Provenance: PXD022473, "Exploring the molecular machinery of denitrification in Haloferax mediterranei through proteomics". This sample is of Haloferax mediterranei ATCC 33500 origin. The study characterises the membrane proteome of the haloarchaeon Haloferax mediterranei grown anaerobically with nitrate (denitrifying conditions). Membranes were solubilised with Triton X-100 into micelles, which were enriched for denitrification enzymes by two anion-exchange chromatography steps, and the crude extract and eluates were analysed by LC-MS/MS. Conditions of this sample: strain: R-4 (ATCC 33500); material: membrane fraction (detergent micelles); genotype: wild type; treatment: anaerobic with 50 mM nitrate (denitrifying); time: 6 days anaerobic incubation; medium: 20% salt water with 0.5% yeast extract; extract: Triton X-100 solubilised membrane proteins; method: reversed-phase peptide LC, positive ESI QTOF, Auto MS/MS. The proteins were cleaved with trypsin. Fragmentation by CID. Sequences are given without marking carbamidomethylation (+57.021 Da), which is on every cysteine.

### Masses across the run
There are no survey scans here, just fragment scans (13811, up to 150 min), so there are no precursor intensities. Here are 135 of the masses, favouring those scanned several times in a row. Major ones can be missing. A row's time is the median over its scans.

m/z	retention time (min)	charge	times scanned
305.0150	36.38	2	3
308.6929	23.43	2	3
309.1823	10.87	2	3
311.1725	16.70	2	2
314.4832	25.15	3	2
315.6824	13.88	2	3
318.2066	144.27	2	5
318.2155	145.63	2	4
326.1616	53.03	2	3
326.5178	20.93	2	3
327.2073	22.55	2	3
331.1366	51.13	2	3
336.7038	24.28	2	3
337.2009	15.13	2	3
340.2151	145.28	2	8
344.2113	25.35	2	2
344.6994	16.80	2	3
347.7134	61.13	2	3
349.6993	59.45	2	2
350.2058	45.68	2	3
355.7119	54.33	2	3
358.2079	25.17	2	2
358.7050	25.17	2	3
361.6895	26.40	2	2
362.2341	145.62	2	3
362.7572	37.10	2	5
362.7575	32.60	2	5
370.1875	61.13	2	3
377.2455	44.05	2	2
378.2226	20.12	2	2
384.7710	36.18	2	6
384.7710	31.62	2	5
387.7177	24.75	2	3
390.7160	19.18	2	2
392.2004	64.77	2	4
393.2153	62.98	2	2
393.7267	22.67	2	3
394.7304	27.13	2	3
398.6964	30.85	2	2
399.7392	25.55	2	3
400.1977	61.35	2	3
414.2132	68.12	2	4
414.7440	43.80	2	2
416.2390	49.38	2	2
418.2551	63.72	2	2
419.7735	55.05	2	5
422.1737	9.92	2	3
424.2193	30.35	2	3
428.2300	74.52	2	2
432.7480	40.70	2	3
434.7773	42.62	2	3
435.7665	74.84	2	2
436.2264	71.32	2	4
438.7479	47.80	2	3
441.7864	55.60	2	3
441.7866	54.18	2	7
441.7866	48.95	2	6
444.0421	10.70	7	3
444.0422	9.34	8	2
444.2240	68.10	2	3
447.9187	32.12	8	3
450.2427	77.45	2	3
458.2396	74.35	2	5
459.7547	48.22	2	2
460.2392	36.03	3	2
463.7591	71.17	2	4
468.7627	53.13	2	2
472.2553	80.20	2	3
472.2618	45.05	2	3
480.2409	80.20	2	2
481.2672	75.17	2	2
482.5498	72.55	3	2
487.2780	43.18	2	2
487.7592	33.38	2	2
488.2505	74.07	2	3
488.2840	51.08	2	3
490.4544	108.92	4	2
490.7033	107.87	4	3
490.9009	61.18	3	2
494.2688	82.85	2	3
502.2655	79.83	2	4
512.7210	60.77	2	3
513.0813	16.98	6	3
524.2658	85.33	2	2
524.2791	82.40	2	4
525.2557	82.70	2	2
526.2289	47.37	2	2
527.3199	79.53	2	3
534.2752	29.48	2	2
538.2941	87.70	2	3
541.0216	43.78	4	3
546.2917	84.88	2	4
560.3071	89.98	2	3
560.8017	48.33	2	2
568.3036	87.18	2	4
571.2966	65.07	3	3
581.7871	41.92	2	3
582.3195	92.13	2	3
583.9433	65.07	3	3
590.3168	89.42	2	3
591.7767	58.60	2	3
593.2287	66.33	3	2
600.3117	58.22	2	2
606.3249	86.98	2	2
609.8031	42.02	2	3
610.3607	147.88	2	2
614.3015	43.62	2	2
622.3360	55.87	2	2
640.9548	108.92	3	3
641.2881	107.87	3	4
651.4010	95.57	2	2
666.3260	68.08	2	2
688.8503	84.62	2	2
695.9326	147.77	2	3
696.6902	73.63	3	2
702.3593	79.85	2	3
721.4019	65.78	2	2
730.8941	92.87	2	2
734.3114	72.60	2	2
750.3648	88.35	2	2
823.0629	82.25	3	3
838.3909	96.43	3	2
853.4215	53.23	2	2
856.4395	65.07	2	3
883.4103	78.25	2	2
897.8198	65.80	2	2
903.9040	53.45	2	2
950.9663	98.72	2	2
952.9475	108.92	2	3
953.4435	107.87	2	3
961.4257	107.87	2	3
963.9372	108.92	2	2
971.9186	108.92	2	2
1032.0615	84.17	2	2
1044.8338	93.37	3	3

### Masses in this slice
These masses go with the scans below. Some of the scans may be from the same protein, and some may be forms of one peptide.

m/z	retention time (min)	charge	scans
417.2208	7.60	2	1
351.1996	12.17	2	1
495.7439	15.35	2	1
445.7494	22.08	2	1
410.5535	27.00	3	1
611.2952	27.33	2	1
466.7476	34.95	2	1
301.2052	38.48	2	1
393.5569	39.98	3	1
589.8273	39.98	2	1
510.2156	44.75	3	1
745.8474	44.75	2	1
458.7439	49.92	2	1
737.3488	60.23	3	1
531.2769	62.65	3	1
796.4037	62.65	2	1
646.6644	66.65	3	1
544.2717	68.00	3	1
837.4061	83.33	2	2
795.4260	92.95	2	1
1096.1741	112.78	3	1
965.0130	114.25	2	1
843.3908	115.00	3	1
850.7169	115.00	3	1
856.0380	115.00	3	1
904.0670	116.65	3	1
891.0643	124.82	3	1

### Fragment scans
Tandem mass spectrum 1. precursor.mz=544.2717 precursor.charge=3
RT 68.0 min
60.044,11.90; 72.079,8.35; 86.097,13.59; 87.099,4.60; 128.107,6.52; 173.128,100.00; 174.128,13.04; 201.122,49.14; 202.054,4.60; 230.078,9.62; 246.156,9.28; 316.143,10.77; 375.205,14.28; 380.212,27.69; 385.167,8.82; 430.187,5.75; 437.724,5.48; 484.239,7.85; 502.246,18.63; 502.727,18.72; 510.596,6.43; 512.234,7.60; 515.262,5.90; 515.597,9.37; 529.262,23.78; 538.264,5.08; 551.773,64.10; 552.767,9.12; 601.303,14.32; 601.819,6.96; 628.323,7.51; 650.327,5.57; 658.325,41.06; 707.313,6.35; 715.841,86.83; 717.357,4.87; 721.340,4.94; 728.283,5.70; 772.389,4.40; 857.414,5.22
Matched peaks: 60.044 is a1 | 72.079 is Imm-V | 86.097 is Imm-L/I | 173.128 is a2 | 201.122 is b2 | 230.078 is internal DN | 246.156 is y2 | 375.205 is y3 | 380.212 is y6 2+ | 430.187 is b4 | 437.724 is y7 2+ | 502.246 is y8 2+ | 512.234 is b5-NH3 | 515.262 is y13 3+ | 515.597 is y13 3+ isotope | 529.262 is b5 | 538.264 is precursor-H2O 3+ | 551.773 is y9 2+ | 601.303 is y10 2+ | 628.323 is b6 | 658.325 is y11 2+ | 715.841 is y12 2+ | 772.389 is y13 2+ | 857.414 is y7-NH3
Sequence: SLDNVVEDIRDEAR
ID confidence: 0.99
Other possibilities: nothing close

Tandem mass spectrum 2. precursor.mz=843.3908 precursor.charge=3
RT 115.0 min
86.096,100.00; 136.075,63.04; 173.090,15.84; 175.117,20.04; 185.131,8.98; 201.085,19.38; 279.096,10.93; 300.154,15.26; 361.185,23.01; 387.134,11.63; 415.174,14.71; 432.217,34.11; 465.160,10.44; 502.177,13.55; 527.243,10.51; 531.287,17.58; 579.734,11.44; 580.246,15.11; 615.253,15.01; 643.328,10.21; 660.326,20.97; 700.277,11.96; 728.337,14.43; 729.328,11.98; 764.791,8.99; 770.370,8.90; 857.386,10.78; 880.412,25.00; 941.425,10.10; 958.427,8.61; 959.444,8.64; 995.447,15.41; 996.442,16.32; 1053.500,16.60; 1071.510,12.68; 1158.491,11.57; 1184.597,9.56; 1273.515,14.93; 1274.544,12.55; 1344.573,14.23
Matched peaks: 86.096 is Imm-L/I | 136.075 is Imm-Y | 173.090 is a2 | 175.117 is y1 | 201.085 is b2 | 279.096 is internal DY | 300.154 is internal ADL | 361.185 is y3 | 432.217 is y4 | 465.160 is internal ADYD | 502.177 is b5 | 531.287 is y5 | 615.253 is b6 | 660.326 is y6 | 728.337 is b7 | 729.328 is y13 2+ | 857.386 is b8 | 880.412 is y8 | 958.427 is b9 | 995.447 is y9 | 996.442 is y9 isotope | 1053.500 is b10-H2O | 1071.510 is b10 | 1158.491 is y10 | 1184.597 is b11 | 1273.515 is y11 | 1344.573 is y12
Sequence: AEDADLLETILADYDGYEVAGER
ID confidence: 0.99
Other possibilities: nothing close

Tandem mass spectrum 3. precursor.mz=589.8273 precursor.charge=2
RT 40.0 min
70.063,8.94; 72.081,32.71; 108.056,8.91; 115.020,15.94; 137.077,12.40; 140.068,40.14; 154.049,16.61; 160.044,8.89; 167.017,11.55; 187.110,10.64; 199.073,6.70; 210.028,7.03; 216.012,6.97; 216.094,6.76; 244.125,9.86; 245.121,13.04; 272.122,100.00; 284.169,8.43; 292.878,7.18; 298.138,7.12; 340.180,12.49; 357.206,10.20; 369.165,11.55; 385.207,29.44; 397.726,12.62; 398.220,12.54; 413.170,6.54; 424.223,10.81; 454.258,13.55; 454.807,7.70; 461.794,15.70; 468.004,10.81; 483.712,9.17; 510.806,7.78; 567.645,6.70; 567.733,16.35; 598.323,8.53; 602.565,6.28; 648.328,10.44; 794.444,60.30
Matched peaks: 70.063 is Imm-P | 72.081 is Imm-V | 244.125 is a3 | 272.122 is b3 | 284.169 is y2 | 385.207 is b4 | 397.726 is y8 2+ | 598.323 is y6 | 794.444 is b9
Sequence: GDVLPVGGVTHK
ID confidence: 0.90
Other possibilities: nothing close

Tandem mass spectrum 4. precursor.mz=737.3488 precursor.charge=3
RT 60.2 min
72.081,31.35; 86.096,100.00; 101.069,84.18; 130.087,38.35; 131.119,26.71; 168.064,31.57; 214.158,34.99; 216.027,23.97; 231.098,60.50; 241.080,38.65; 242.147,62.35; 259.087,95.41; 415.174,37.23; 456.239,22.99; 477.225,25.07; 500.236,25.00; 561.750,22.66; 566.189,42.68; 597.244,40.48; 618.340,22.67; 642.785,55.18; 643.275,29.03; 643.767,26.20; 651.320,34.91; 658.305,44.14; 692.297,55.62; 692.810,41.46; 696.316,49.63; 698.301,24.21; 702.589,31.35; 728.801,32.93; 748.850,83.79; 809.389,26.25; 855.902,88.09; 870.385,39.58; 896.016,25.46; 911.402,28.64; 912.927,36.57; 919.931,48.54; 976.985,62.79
Matched peaks: 72.081 is Imm-V | 86.096 is Imm-L/I | 101.069 is Imm-Q | 130.087 is y1-NH3 | 231.098 is a2 | 241.080 is b2-H2O | 242.147 is internal LQ | 259.087 is b2 | 456.239 is internal LQDV | 500.236 is b4 | 597.244 is b5-H2O | 642.785 is y11 2+ | 651.320 is y17 3+ | 658.305 is y6 | 696.316 is b6-H2O | 748.850 is y13 2+ | 809.389 is b7-H2O | 855.902 is y15 2+ | 870.385 is y8 | 911.402 is b16-NH3 2+ | 919.931 is b16 2+
Sequence: EELQDVLVYHNPDDGNQPK
ID confidence: 0.90
Other possibilities: nothing close

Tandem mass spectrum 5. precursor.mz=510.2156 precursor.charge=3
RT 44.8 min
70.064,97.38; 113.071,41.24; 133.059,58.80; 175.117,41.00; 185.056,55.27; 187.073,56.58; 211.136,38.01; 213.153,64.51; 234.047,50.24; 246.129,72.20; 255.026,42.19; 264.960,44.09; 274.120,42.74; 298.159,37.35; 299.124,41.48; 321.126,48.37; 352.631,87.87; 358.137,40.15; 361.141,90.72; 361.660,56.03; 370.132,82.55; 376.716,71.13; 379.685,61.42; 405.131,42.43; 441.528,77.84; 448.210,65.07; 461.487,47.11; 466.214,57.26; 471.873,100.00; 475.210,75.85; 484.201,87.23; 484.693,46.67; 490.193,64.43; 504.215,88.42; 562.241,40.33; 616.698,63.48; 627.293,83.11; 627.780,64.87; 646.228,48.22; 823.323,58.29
Matched peaks: no assignments
Sequence: unassigned

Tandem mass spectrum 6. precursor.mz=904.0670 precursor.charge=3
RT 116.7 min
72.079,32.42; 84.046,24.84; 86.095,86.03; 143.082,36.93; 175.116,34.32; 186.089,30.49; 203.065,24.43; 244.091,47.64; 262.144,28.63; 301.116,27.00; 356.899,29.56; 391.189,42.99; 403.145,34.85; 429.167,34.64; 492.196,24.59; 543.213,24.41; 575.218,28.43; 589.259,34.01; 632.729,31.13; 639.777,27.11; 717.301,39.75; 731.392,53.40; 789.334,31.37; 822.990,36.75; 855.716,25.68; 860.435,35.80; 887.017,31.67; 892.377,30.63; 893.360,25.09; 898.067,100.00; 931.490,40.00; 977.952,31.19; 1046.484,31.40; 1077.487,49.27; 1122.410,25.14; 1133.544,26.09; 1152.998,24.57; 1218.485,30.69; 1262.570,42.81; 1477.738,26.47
Matched peaks: 86.095 is Imm-L/I | 175.116 is y1 | 203.065 is internal SD | 244.091 is b2 | 262.144 is y2 | 301.116 is b3 | 391.189 is y3 | 429.167 is b4 | 731.392 is y6 | 860.435 is y7 | 898.067 is precursor-H2O 3+ | 931.490 is y8 | 1046.484 is y9 | 1122.410 is b10 | 1133.544 is y10 | 1218.485 is b11-NH3 | 1262.570 is y11
Sequence: QDGQEQADDIIAAAESDAENILESR, carrying a sodium ion in place of a proton (+21.982 Da) at an undetermined site
ID confidence: 0.40
Other possibilities: nothing close

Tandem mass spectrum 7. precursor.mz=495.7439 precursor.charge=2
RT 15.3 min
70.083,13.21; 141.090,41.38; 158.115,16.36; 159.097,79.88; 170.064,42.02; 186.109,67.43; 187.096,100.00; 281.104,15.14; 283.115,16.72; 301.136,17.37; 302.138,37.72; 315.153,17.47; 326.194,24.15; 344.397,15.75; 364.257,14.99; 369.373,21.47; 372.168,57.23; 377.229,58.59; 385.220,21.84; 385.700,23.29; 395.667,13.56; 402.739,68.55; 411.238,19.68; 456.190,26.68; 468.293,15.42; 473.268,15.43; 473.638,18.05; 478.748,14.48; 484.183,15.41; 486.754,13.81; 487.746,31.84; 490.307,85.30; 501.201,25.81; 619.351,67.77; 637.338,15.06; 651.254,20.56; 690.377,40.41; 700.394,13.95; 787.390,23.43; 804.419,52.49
Matched peaks: 473.268 is y4-NH3 | 484.183 is b5-NH3 | 486.754 is precursor-H2O 2+ | 490.307 is y4 | 501.201 is b5 | 619.351 is y5 | 690.377 is y6 | 787.390 is y7-NH3 | 804.419 is y7
Sequence: GENAELTTR
ID confidence: 0.98
Other possibilities: nothing close

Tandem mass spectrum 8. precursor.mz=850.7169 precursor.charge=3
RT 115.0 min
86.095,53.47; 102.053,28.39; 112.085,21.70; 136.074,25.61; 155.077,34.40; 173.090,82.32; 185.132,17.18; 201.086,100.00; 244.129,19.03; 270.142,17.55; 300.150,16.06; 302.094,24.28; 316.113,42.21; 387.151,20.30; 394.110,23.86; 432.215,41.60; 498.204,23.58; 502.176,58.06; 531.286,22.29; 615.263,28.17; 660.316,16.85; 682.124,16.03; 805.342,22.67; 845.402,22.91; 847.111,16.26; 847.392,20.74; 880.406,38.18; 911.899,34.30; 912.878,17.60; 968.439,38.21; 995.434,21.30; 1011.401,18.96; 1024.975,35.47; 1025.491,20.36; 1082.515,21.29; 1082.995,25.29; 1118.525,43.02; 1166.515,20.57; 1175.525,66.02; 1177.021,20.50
Compared with scan 2, this peptide measures about 21.98 Da heavier. Recurring here: that scan's b2, b5, b6, y4, y5, y6, y8 and y9.
Matched peaks: 86.095 is Imm-L/I | 102.053 is Imm-E | 112.085 is Imm-R-NH3 | 136.074 is Imm-Y | 173.090 is a2 | 201.086 is b2 | 302.094 is internal DAD | 316.113 is b3 | 387.151 is b4 | 432.215 is y4 | 502.176 is b5 | 531.286 is y5 | 615.263 is b6 | 660.316 is y6 | 847.392 is y15 2+ | 880.406 is y8 | 911.899 is y16 2+ | 968.439 is y17 2+ | 995.434 is y9 | 1024.975 is y18 2+ | 1082.515 is y19 2+ | 1166.515 is y21-H2O 2+ | 1175.525 is y21 2+
Sequence: AEDADLLETILADYDGYEVAGER with a sodium ion in place of a proton (+21.982 Da); the site is not settled
ID confidence: 0.90
Other possibilities: nothing close

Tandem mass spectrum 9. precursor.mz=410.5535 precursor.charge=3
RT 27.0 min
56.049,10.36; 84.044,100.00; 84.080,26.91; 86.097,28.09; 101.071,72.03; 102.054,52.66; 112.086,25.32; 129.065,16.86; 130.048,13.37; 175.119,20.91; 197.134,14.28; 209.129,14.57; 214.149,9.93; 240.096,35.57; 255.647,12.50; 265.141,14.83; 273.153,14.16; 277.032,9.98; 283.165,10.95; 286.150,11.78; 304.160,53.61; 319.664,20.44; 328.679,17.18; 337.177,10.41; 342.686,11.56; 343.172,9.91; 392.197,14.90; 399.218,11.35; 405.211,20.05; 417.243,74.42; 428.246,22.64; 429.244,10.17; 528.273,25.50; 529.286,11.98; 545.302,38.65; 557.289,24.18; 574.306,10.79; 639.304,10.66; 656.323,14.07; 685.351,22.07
Matched peaks: 84.044 is Imm-E-H2O | 84.080 is Imm-K-NH3 | 86.097 is Imm-L/I | 101.071 is Imm-Q | 102.054 is Imm-E | 112.086 is Imm-R-NH3 | 175.119 is y1 | 209.129 is y3 2+ | 273.153 is y4 2+ | 286.150 is y2-H2O | 304.160 is y2 | 417.243 is y3 | 428.246 is b4 | 528.273 is b9 2+ | 545.302 is y4 | 557.289 is b5 | 656.323 is y5-NH3 | 685.351 is b6
Sequence: KADIEQQIER
ID confidence: 0.99
Other possibilities: nothing close

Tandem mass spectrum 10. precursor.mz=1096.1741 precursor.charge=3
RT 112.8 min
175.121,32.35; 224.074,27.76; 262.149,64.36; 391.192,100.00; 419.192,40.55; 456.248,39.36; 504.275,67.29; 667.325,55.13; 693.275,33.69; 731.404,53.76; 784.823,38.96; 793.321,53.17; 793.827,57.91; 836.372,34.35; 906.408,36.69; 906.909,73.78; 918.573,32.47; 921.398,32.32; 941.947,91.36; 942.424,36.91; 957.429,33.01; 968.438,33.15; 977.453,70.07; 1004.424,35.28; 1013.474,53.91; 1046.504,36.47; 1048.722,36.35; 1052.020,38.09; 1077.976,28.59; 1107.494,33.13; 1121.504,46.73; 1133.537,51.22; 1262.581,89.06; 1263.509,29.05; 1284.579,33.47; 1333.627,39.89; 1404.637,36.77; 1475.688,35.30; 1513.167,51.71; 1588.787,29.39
Matched peaks: 175.121 is y1 | 262.149 is y2 | 391.192 is y3 | 504.275 is y4 | 667.325 is y12 2+ | 731.404 is y6 | 784.823 is b14-NH3 2+ | 906.408 is b16 2+ | 906.909 is b16 2+ isotope | 941.947 is b17 2+ | 968.438 is b18-H2O 2+ | 977.453 is b18 2+ | 1046.504 is y9 | 1133.537 is y10 | 1262.581 is y11 | 1284.579 is b11 | 1333.627 is y12 | 1404.637 is y13 | 1475.688 is y14 | 1513.167 is b28 2+ | 1588.787 is y15
Sequence: AEEIRQDGQEQADDIIAAAESDAENILESR
ID confidence: 0.90
Other possibilities: nothing close

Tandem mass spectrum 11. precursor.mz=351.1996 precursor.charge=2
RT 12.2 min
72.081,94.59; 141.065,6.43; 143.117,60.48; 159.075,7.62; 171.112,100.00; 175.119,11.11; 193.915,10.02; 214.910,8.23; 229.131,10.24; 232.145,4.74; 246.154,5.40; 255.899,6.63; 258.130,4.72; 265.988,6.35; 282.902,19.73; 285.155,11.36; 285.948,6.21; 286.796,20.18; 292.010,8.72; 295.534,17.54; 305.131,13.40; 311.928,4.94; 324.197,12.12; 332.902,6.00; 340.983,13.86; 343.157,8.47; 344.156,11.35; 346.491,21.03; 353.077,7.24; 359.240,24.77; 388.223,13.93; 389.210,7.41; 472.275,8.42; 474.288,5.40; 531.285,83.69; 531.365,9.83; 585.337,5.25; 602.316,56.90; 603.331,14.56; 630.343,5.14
Matched peaks: 72.081 is Imm-V | 143.117 is a2 | 171.112 is b2 | 175.119 is y1 | 229.131 is y2-NH3 | 246.154 is y2 | 343.157 is b4 | 359.240 is y3 | 531.285 is y5 | 602.316 is y6
Sequence: VAGDIAR
ID confidence: 0.98
Other possibilities: nothing close

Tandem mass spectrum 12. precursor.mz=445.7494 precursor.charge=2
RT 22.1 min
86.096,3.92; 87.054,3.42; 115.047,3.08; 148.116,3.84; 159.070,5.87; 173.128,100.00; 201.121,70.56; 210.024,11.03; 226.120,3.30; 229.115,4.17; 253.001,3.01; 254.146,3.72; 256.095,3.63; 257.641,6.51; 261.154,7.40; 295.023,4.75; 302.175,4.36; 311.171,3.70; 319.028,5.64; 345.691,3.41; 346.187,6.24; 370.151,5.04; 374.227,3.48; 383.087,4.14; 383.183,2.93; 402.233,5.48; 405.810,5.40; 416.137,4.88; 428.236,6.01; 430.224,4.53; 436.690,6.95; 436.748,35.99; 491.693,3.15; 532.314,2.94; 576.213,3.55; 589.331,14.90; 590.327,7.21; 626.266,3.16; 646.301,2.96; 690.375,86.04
Matched peaks: 86.096 is Imm-L/I | 87.054 is Imm-N | 173.128 is a2 | 201.121 is b2 | 261.154 is y2 | 302.175 is b3 | 345.691 is y7 2+ | 402.233 is y8 2+ | 436.748 is precursor-H2O 2+ | 532.314 is y5 | 589.331 is y6 | 690.375 is y7
Sequence: SITGSALNK
ID confidence: 0.98
Other possibilities: nothing close

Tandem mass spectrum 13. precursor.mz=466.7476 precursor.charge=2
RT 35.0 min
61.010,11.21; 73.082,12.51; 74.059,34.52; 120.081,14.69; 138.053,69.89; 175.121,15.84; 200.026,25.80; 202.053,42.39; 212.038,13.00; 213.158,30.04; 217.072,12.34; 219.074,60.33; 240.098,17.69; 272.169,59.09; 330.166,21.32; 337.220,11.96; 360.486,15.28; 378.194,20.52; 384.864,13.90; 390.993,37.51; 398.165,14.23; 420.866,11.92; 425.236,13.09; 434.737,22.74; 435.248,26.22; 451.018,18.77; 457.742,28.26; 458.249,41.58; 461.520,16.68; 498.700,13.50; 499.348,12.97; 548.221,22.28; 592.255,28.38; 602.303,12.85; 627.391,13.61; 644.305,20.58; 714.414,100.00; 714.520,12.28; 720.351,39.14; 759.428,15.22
Matched peaks: 175.121 is y1 | 272.169 is y2 | 330.166 is internal SEL | 457.742 is precursor-H2O 2+ | 627.391 is y5 | 714.414 is y6
Sequence: AM[Oxidation]SELLPR
ID confidence: 0.98
Other possibilities: nothing close

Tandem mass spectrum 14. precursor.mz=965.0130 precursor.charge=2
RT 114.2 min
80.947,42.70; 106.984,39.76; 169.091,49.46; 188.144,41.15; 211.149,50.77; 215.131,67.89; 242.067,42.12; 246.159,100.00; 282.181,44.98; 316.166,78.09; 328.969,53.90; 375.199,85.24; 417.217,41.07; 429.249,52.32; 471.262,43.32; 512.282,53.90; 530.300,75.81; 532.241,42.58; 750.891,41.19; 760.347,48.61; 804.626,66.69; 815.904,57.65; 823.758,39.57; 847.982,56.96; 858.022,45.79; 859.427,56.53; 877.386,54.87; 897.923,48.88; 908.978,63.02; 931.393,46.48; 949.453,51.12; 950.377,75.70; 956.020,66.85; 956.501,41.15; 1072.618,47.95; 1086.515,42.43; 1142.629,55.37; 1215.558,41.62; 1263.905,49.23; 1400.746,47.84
Matched peaks: 246.159 is y2 | 282.181 is b3 | 316.166 is internal PAF | 375.199 is y3 | 429.249 is b4 | 471.262 is y4-NH3 | 512.282 is b5-H2O | 530.300 is b5 | 750.891 is y13 2+ | 815.904 is y14-NH3 2+ | 956.020 is precursor-H2O 2+ | 956.501 is precursor-NH3 2+ | 1142.629 is y10
Sequence: LPAFTEQAVEEIILEAR
ID confidence: 0.90
Other possibilities: nothing close

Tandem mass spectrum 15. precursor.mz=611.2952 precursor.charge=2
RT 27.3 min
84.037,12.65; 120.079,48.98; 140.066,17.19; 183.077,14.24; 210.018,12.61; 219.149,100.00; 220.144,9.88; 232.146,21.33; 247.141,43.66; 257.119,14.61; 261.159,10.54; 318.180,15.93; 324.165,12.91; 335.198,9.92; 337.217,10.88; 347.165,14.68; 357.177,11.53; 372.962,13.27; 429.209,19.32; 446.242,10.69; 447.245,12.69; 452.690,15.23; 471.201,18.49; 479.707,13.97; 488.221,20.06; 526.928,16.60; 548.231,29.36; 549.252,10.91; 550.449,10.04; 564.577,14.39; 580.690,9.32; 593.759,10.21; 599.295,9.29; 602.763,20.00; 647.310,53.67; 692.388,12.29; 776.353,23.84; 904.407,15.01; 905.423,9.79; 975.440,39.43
Matched peaks: 120.079 is Imm-F | 219.149 is a2 | 247.141 is b2 | 318.180 is b3 | 324.165 is y6 2+ | 347.165 is y3 | 357.177 is internal QEV | 429.209 is b4-NH3 | 446.242 is b4 | 479.707 is y9-NH3 2+ | 488.221 is y9 2+ | 548.231 is y5 | 647.310 is y6 | 776.353 is y7 | 904.407 is y8 | 975.440 is y9
Sequence: FVAQEVSNDGR
ID confidence: 0.99
Other possibilities: nothing close

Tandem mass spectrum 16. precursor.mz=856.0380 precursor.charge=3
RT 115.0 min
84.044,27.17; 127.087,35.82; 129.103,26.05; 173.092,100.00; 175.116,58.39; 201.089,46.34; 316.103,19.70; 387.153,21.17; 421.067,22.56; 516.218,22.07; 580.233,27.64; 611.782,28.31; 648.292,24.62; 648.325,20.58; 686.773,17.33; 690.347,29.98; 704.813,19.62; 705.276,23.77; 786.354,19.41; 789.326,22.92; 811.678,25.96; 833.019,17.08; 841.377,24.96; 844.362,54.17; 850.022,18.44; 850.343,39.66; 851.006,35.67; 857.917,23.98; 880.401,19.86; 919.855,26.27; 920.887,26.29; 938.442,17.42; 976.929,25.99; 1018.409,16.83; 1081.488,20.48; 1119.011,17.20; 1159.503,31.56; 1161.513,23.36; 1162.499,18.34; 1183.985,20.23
Matched peaks: no assignments
Sequence: no reliable match

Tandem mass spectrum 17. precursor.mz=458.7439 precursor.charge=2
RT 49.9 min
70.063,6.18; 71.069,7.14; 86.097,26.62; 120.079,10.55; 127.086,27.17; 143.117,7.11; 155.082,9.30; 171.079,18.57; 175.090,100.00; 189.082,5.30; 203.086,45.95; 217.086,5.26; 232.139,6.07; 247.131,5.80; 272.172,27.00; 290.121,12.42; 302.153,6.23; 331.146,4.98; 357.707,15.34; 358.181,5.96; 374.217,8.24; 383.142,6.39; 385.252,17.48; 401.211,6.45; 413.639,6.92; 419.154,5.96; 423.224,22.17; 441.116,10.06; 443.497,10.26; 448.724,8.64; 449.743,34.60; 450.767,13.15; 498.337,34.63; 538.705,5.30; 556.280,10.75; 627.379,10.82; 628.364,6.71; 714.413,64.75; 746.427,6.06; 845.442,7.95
Relative to scan 13, this peptide measures about 16.01 Da lighter. The peaks in common include scan 13's y2, y5 and y6.
Matched peaks: 70.063 is Imm-P | 86.097 is Imm-L/I | 175.090 is a2 | 203.086 is b2 | 272.172 is y2 | 290.121 is b3 | 357.707 is y6 2+ | 385.252 is y3 | 419.154 is b4 | 423.224 is y7 2+ | 449.743 is precursor-H2O 2+ | 498.337 is y4 | 627.379 is y5 | 714.413 is y6 | 845.442 is y7
Sequence: AMSELLPR
ID confidence: 0.90
Other possibilities: nothing close

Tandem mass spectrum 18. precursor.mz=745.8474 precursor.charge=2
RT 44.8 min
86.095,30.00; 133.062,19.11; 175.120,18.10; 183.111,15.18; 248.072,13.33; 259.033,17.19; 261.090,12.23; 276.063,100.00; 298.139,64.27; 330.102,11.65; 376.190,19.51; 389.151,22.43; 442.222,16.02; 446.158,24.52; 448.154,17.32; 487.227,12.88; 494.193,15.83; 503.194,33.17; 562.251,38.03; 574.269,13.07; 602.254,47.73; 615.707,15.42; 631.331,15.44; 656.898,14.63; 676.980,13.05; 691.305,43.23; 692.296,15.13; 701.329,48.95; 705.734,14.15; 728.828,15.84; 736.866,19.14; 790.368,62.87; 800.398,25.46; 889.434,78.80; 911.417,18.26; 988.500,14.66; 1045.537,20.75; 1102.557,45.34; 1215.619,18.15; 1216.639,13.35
Matched peaks: 86.095 is Imm-L/I | 175.120 is y1 | 248.072 is a2 | 276.063 is b2 | 376.190 is y3 | 389.151 is b3 | 487.227 is y4-H2O | 503.194 is b5 | 562.251 is y5 | 574.269 is a6 | 602.254 is b6 | 691.305 is y6 | 701.329 is b7 | 790.368 is y7 | 800.398 is b8 | 889.434 is y8 | 911.417 is b9-H2O | 988.500 is y9 | 1045.537 is y10 | 1102.557 is y11 | 1215.619 is y12
Sequence: DCLGGVVVEGENSR
ID confidence: 0.99
Other possibilities: nothing close

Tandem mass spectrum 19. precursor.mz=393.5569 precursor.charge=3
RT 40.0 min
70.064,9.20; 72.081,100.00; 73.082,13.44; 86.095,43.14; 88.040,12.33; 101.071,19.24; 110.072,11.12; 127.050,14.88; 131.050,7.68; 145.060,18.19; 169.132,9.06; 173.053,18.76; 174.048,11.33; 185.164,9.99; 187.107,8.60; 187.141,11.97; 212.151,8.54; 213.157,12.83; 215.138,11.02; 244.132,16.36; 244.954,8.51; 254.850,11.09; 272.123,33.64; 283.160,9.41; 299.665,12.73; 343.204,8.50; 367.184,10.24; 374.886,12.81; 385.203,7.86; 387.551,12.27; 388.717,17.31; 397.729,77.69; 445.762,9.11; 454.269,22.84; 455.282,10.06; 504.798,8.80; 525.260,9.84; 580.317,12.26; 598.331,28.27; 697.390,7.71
Same neutral mass as scan 3, in a different charge state and at about the same time. Shared peaks include scan 3's b3, b4, y6 and y8 2+.
Matched peaks: 70.064 is Imm-P | 72.081 is Imm-V | 86.095 is Imm-L/I | 88.040 is Imm-D | 110.072 is Imm-H | 145.060 is a2 | 173.053 is b2 | 185.164 is internal VL-CO | 213.157 is internal VL | 244.132 is a3 | 272.123 is b3 | 299.665 is y6 2+ | 385.203 is b4 | 387.551 is precursor-H2O 3+ | 388.717 is y8-H2O 2+ | 397.729 is y8 2+ | 445.762 is y9-NH3 2+ | 454.269 is y9 2+ | 580.317 is y6-H2O | 598.331 is y6 | 697.390 is y7
Sequence: GDVLPVGGVTHK
ID confidence: 0.90
Other possibilities: nothing close

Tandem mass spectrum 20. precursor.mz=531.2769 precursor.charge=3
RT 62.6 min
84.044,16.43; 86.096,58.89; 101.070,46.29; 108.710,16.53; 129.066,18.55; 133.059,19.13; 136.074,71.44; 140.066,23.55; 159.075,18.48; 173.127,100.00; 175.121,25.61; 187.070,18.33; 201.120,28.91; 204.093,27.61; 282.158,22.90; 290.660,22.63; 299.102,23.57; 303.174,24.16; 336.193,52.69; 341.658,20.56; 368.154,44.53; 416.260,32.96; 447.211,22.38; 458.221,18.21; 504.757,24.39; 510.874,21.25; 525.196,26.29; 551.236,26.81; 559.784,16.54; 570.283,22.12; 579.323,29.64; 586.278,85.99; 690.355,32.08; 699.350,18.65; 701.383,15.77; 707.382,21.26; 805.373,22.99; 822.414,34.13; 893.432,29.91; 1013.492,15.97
Matched peaks: 84.044 is Imm-E-H2O | 86.096 is Imm-L/I | 101.070 is Imm-Q | 136.074 is Imm-Y | 159.075 is internal AD-CO | 173.127 is a2 | 175.121 is y1 | 187.070 is internal AD | 201.120 is b2 | 303.174 is y2 | 416.260 is y3 | 458.221 is b4 | 579.323 is y4 | 586.278 is b5 | 690.355 is y5-NH3 | 707.382 is y5 | 805.373 is y6-NH3 | 822.414 is y6 | 893.432 is y7 | 1013.492 is b9
Sequence: SIEQQIADQYIQR
ID confidence: 0.90
Other possibilities: nothing close

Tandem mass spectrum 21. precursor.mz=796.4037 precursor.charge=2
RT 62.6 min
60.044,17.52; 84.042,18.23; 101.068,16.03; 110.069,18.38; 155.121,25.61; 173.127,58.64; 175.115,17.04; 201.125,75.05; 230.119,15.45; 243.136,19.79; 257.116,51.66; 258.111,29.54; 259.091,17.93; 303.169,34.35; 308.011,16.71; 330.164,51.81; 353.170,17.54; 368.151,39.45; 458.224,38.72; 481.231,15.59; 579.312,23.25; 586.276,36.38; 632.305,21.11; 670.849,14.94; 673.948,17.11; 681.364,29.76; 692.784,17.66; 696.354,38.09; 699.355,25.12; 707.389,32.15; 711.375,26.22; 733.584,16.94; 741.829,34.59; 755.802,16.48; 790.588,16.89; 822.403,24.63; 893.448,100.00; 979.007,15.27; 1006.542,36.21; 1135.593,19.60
Same neutral mass as scan 20, at another charge and at about the same time. Shared peaks include that scan's b2, b4, b5, y5, y6 and y7.
Matched peaks: 60.044 is a1 | 173.127 is a2 | 201.125 is b2 | 258.111 is internal EQ | 330.164 is b3 | 458.224 is b4 | 586.276 is b5 | 681.364 is b6-H2O | 696.354 is y11 2+ | 699.355 is b6 | 707.389 is y5 | 822.403 is y6 | 893.448 is y7 | 1006.542 is y8
Sequence: SIEQQIADQYIQR
ID confidence: 0.99
Other possibilities: nothing close

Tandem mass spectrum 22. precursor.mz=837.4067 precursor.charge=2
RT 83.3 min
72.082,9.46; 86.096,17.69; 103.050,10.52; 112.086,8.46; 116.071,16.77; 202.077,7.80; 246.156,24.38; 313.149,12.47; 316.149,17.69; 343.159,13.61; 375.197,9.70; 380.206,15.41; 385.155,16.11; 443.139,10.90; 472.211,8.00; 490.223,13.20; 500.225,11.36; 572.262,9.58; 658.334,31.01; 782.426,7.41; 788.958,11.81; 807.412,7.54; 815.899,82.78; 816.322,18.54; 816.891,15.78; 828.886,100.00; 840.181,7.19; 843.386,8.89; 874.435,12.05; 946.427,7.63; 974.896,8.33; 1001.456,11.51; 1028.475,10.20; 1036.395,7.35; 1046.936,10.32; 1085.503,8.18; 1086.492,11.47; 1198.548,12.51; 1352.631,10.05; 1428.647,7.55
Relative to scan 1, this peptide measures about 43.01 Da heavier. Shared peaks include scan 1's y2, y3 and y11 2+. Moved by the same mass: scan 1's b5 to 572.262.
Matched peaks: 72.082 is Imm-V | 86.096 is Imm-L/I | 103.050 is a1 | 112.086 is Imm-R-NH3 | 246.156 is y2 | 343.159 is internal LDN | 375.197 is y3 | 472.211 is y4-H2O | 490.223 is y4 | 572.262 is b5 | 658.334 is y11 2+ | 828.886 is precursor-NH3 2+ | 874.435 is y7 | 1028.475 is b9 | 1085.503 is y9-NH3 | 1428.647 is b12
Sequence: [Carbamyl]-SLDNVVEDIRDEAR
ID confidence: 0.85
Other possibilities: nothing close

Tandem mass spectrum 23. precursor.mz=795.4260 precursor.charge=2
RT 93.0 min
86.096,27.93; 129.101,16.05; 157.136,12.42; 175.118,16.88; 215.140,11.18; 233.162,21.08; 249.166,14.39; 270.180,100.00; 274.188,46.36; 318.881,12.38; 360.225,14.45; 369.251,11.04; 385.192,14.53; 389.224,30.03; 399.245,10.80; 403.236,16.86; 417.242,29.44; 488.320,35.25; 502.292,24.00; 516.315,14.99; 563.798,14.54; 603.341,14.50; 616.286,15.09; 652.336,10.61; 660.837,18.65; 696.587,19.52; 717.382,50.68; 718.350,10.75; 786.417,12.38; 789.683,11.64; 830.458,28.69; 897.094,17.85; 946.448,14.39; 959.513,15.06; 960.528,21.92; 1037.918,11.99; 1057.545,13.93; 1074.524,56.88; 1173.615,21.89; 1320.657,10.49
Matched peaks: 86.096 is Imm-L/I | 129.101 is a2 | 175.118 is y1 | 270.180 is b3 | 274.188 is y2 | 360.225 is internal VLF | 399.245 is b4-H2O | 417.242 is b4 | 488.320 is a5 | 502.292 is y4 | 516.315 is b5 | 603.341 is y5 | 652.336 is y11-NH3 2+ | 660.837 is y11 2+ | 717.382 is y6 | 786.417 is precursor-H2O 2+ | 830.458 is y7 | 959.513 is y8 | 1074.524 is y9 | 1173.615 is y10 | 1320.657 is y11
Sequence: GVLFVDEINTLDVR
ID confidence: 0.99
Other possibilities: nothing close

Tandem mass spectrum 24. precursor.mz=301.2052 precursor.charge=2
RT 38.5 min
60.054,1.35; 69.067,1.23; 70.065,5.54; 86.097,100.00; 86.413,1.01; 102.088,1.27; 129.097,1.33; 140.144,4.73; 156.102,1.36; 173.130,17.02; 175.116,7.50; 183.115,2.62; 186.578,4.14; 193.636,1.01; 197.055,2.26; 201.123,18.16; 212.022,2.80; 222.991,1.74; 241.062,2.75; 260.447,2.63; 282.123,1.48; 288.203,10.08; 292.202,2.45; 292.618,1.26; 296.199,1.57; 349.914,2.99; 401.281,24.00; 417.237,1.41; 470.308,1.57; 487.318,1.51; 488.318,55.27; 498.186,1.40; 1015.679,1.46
Matched peaks: no assignments
Sequence: no confident match

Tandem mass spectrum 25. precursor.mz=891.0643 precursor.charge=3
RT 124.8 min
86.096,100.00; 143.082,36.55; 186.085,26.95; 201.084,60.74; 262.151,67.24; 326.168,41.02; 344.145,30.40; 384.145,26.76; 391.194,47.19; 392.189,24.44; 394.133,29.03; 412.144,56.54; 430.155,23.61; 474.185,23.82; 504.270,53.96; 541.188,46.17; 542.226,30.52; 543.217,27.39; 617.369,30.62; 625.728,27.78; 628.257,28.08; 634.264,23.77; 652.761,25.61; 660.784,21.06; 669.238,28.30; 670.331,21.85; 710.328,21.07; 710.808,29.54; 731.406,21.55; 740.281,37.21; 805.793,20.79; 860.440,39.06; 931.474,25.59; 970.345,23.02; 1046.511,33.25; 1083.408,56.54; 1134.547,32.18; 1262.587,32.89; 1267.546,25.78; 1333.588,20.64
Compared with scan 10, this peptide measures about 615.33 Da lighter. Recurring here: scan 10's y2, y3, y4, y6, y9 and y11. Shifted by that mass: scan 10's b11 to 669.238 (b6 here).
Matched peaks: 86.096 is Imm-L/I | 143.082 is internal AA | 262.151 is y2 | 344.145 is internal DDI | 391.194 is y3 | 394.133 is b4-H2O | 412.144 is b4 | 430.155 is internal DGQE | 504.270 is y4 | 541.188 is b5 | 617.369 is y5 | 669.238 is b6 | 731.406 is y6 | 740.281 is b7 | 860.440 is y7 | 931.474 is y8 | 970.345 is b9 | 1046.511 is y9 | 1083.408 is b10 | 1262.587 is y11 | 1267.546 is b12
Sequence: [Gln->pyro-Glu]-QDGQEQADDIIAAAESDAENILESR
ID confidence: 0.99
Other possibilities: nothing close

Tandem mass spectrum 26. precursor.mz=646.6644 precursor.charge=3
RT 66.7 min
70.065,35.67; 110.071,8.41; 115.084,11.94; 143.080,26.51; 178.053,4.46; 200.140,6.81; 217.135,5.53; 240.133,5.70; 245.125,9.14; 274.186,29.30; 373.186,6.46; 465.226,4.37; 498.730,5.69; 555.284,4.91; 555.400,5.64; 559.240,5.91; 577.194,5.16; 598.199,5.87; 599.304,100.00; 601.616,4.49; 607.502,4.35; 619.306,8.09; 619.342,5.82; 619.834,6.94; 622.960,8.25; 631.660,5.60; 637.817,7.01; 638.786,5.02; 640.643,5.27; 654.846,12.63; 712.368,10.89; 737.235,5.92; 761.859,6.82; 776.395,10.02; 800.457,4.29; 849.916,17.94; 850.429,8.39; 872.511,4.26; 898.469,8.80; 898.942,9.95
Matched peaks: 70.065 is Imm-P | 110.071 is Imm-H | 115.084 is a2 | 143.080 is b2 | 240.133 is b3 | 274.186 is y2 | 373.186 is internal PFQ | 599.304 is y18 3+ | 619.342 is y13 2+ | 654.846 is y14 2+ | 712.368 is y15 2+ | 776.395 is y16 2+ | 800.457 is y8 | 849.916 is y17 2+ | 898.469 is y18 2+
Sequence: AAPFQDATGAHAGALLGDVR
ID confidence: 0.90
Other possibilities: nothing close

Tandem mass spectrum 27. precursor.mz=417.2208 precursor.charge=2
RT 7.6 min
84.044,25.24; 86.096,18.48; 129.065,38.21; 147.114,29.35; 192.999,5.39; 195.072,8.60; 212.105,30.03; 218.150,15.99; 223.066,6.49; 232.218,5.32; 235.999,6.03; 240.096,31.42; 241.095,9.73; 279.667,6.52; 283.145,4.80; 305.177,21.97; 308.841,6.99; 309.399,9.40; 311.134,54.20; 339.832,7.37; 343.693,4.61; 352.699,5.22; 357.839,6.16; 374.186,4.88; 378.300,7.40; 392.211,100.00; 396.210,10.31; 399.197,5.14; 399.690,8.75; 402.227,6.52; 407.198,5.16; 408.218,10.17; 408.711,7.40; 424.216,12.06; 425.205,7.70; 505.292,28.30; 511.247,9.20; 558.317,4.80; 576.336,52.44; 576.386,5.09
Matched peaks: 84.044 is Imm-E-H2O | 86.096 is Imm-L/I | 147.114 is y1 | 218.150 is y2 | 240.096 is b2-H2O | 279.667 is y6-H2O 2+ | 305.177 is y3 | 311.134 is b3-H2O | 343.693 is y7-H2O 2+ | 352.699 is y7 2+ | 392.211 is y4 | 408.218 is precursor-H2O 2+ | 408.711 is precursor-NH3 2+ | 424.216 is b4-H2O | 425.205 is b4-NH3 | 505.292 is y5 | 511.247 is b5-H2O | 558.317 is y6-H2O | 576.336 is y6
Sequence: EQALSSAK
ID confidence: 0.99
Other possibilities: nothing close

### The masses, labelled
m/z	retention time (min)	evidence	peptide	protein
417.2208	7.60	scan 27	EQALSSAK	atpE
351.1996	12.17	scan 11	VAGDIAR	lonB
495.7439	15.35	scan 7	GENAELTTR	lonB
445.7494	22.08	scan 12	SITGSALNK	lonB
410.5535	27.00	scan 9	KADIEQQIER	atpE
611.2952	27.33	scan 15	FVAQEVSNDGR	lonB
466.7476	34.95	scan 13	AM[Oxidation]SELLPR	lonB
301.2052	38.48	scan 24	unknown	-
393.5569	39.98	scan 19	GDVLPVGGVTHK	lonB
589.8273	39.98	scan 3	GDVLPVGGVTHK	lonB
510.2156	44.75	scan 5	unknown	-
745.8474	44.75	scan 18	DCLGGVVVEGENSR	atpE
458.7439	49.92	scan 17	AMSELLPR	lonB
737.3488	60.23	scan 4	EELQDVLVYHNPDDGNQPK	lonB
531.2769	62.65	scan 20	SIEQQIADQYIQR	lonB
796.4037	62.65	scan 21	SIEQQIADQYIQR	lonB
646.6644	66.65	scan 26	AAPFQDATGAHAGALLGDVR	lonB
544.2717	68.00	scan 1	SLDNVVEDIRDEAR	atpE
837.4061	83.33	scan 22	[Carbamyl]-SLDNVVEDIRDEAR	atpE
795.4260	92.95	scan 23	GVLFVDEINTLDVR	lonB
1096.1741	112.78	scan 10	AEEIRQDGQEQADDIIAAAESDAENILESR	atpE
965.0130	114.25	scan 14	LPAFTEQAVEEIILEAR	lonB
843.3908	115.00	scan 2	AEDADLLETILADYDGYEVAGER	atpE
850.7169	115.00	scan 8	AEDADLLETILADYDGYEVAGER and a sodium ion in place of a proton (+21.982 Da), position not fixed by the fragments	atpE
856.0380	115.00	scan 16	unknown	-
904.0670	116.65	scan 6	QDGQEQADDIIAAAESDAENILESR plus a sodium ion in place of a proton (+21.982 Da), site not determined (only a guess)	atpE, if the peptide is right
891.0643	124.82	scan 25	[Gln->pyro-Glu]-QDGQEQADDIIAAAESDAENILESR	atpE

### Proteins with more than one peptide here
- Scans 1, 2, 8, 9, 10, 18, 22, 25 and 27: 7 peptides of A-type ATP synthase subunit E (atpE, I3R1C8). These scans cover residues 2-15, 18-57, 60-67 and 128-164 of its 194 residues. Scan 6 may belong here too.
- Scans 3, 4, 7, 11, 12, 13, 14, 15, 17, 19, 20, 21, 23 and 26: 11 peptides of Archaeal Lon protease (lonB, I3R2K5). These scans cover residues 126-152, 240-259, 287-300, 385-412, 434-449, 461-473, 601-612 and 675-683 of its 695 residues.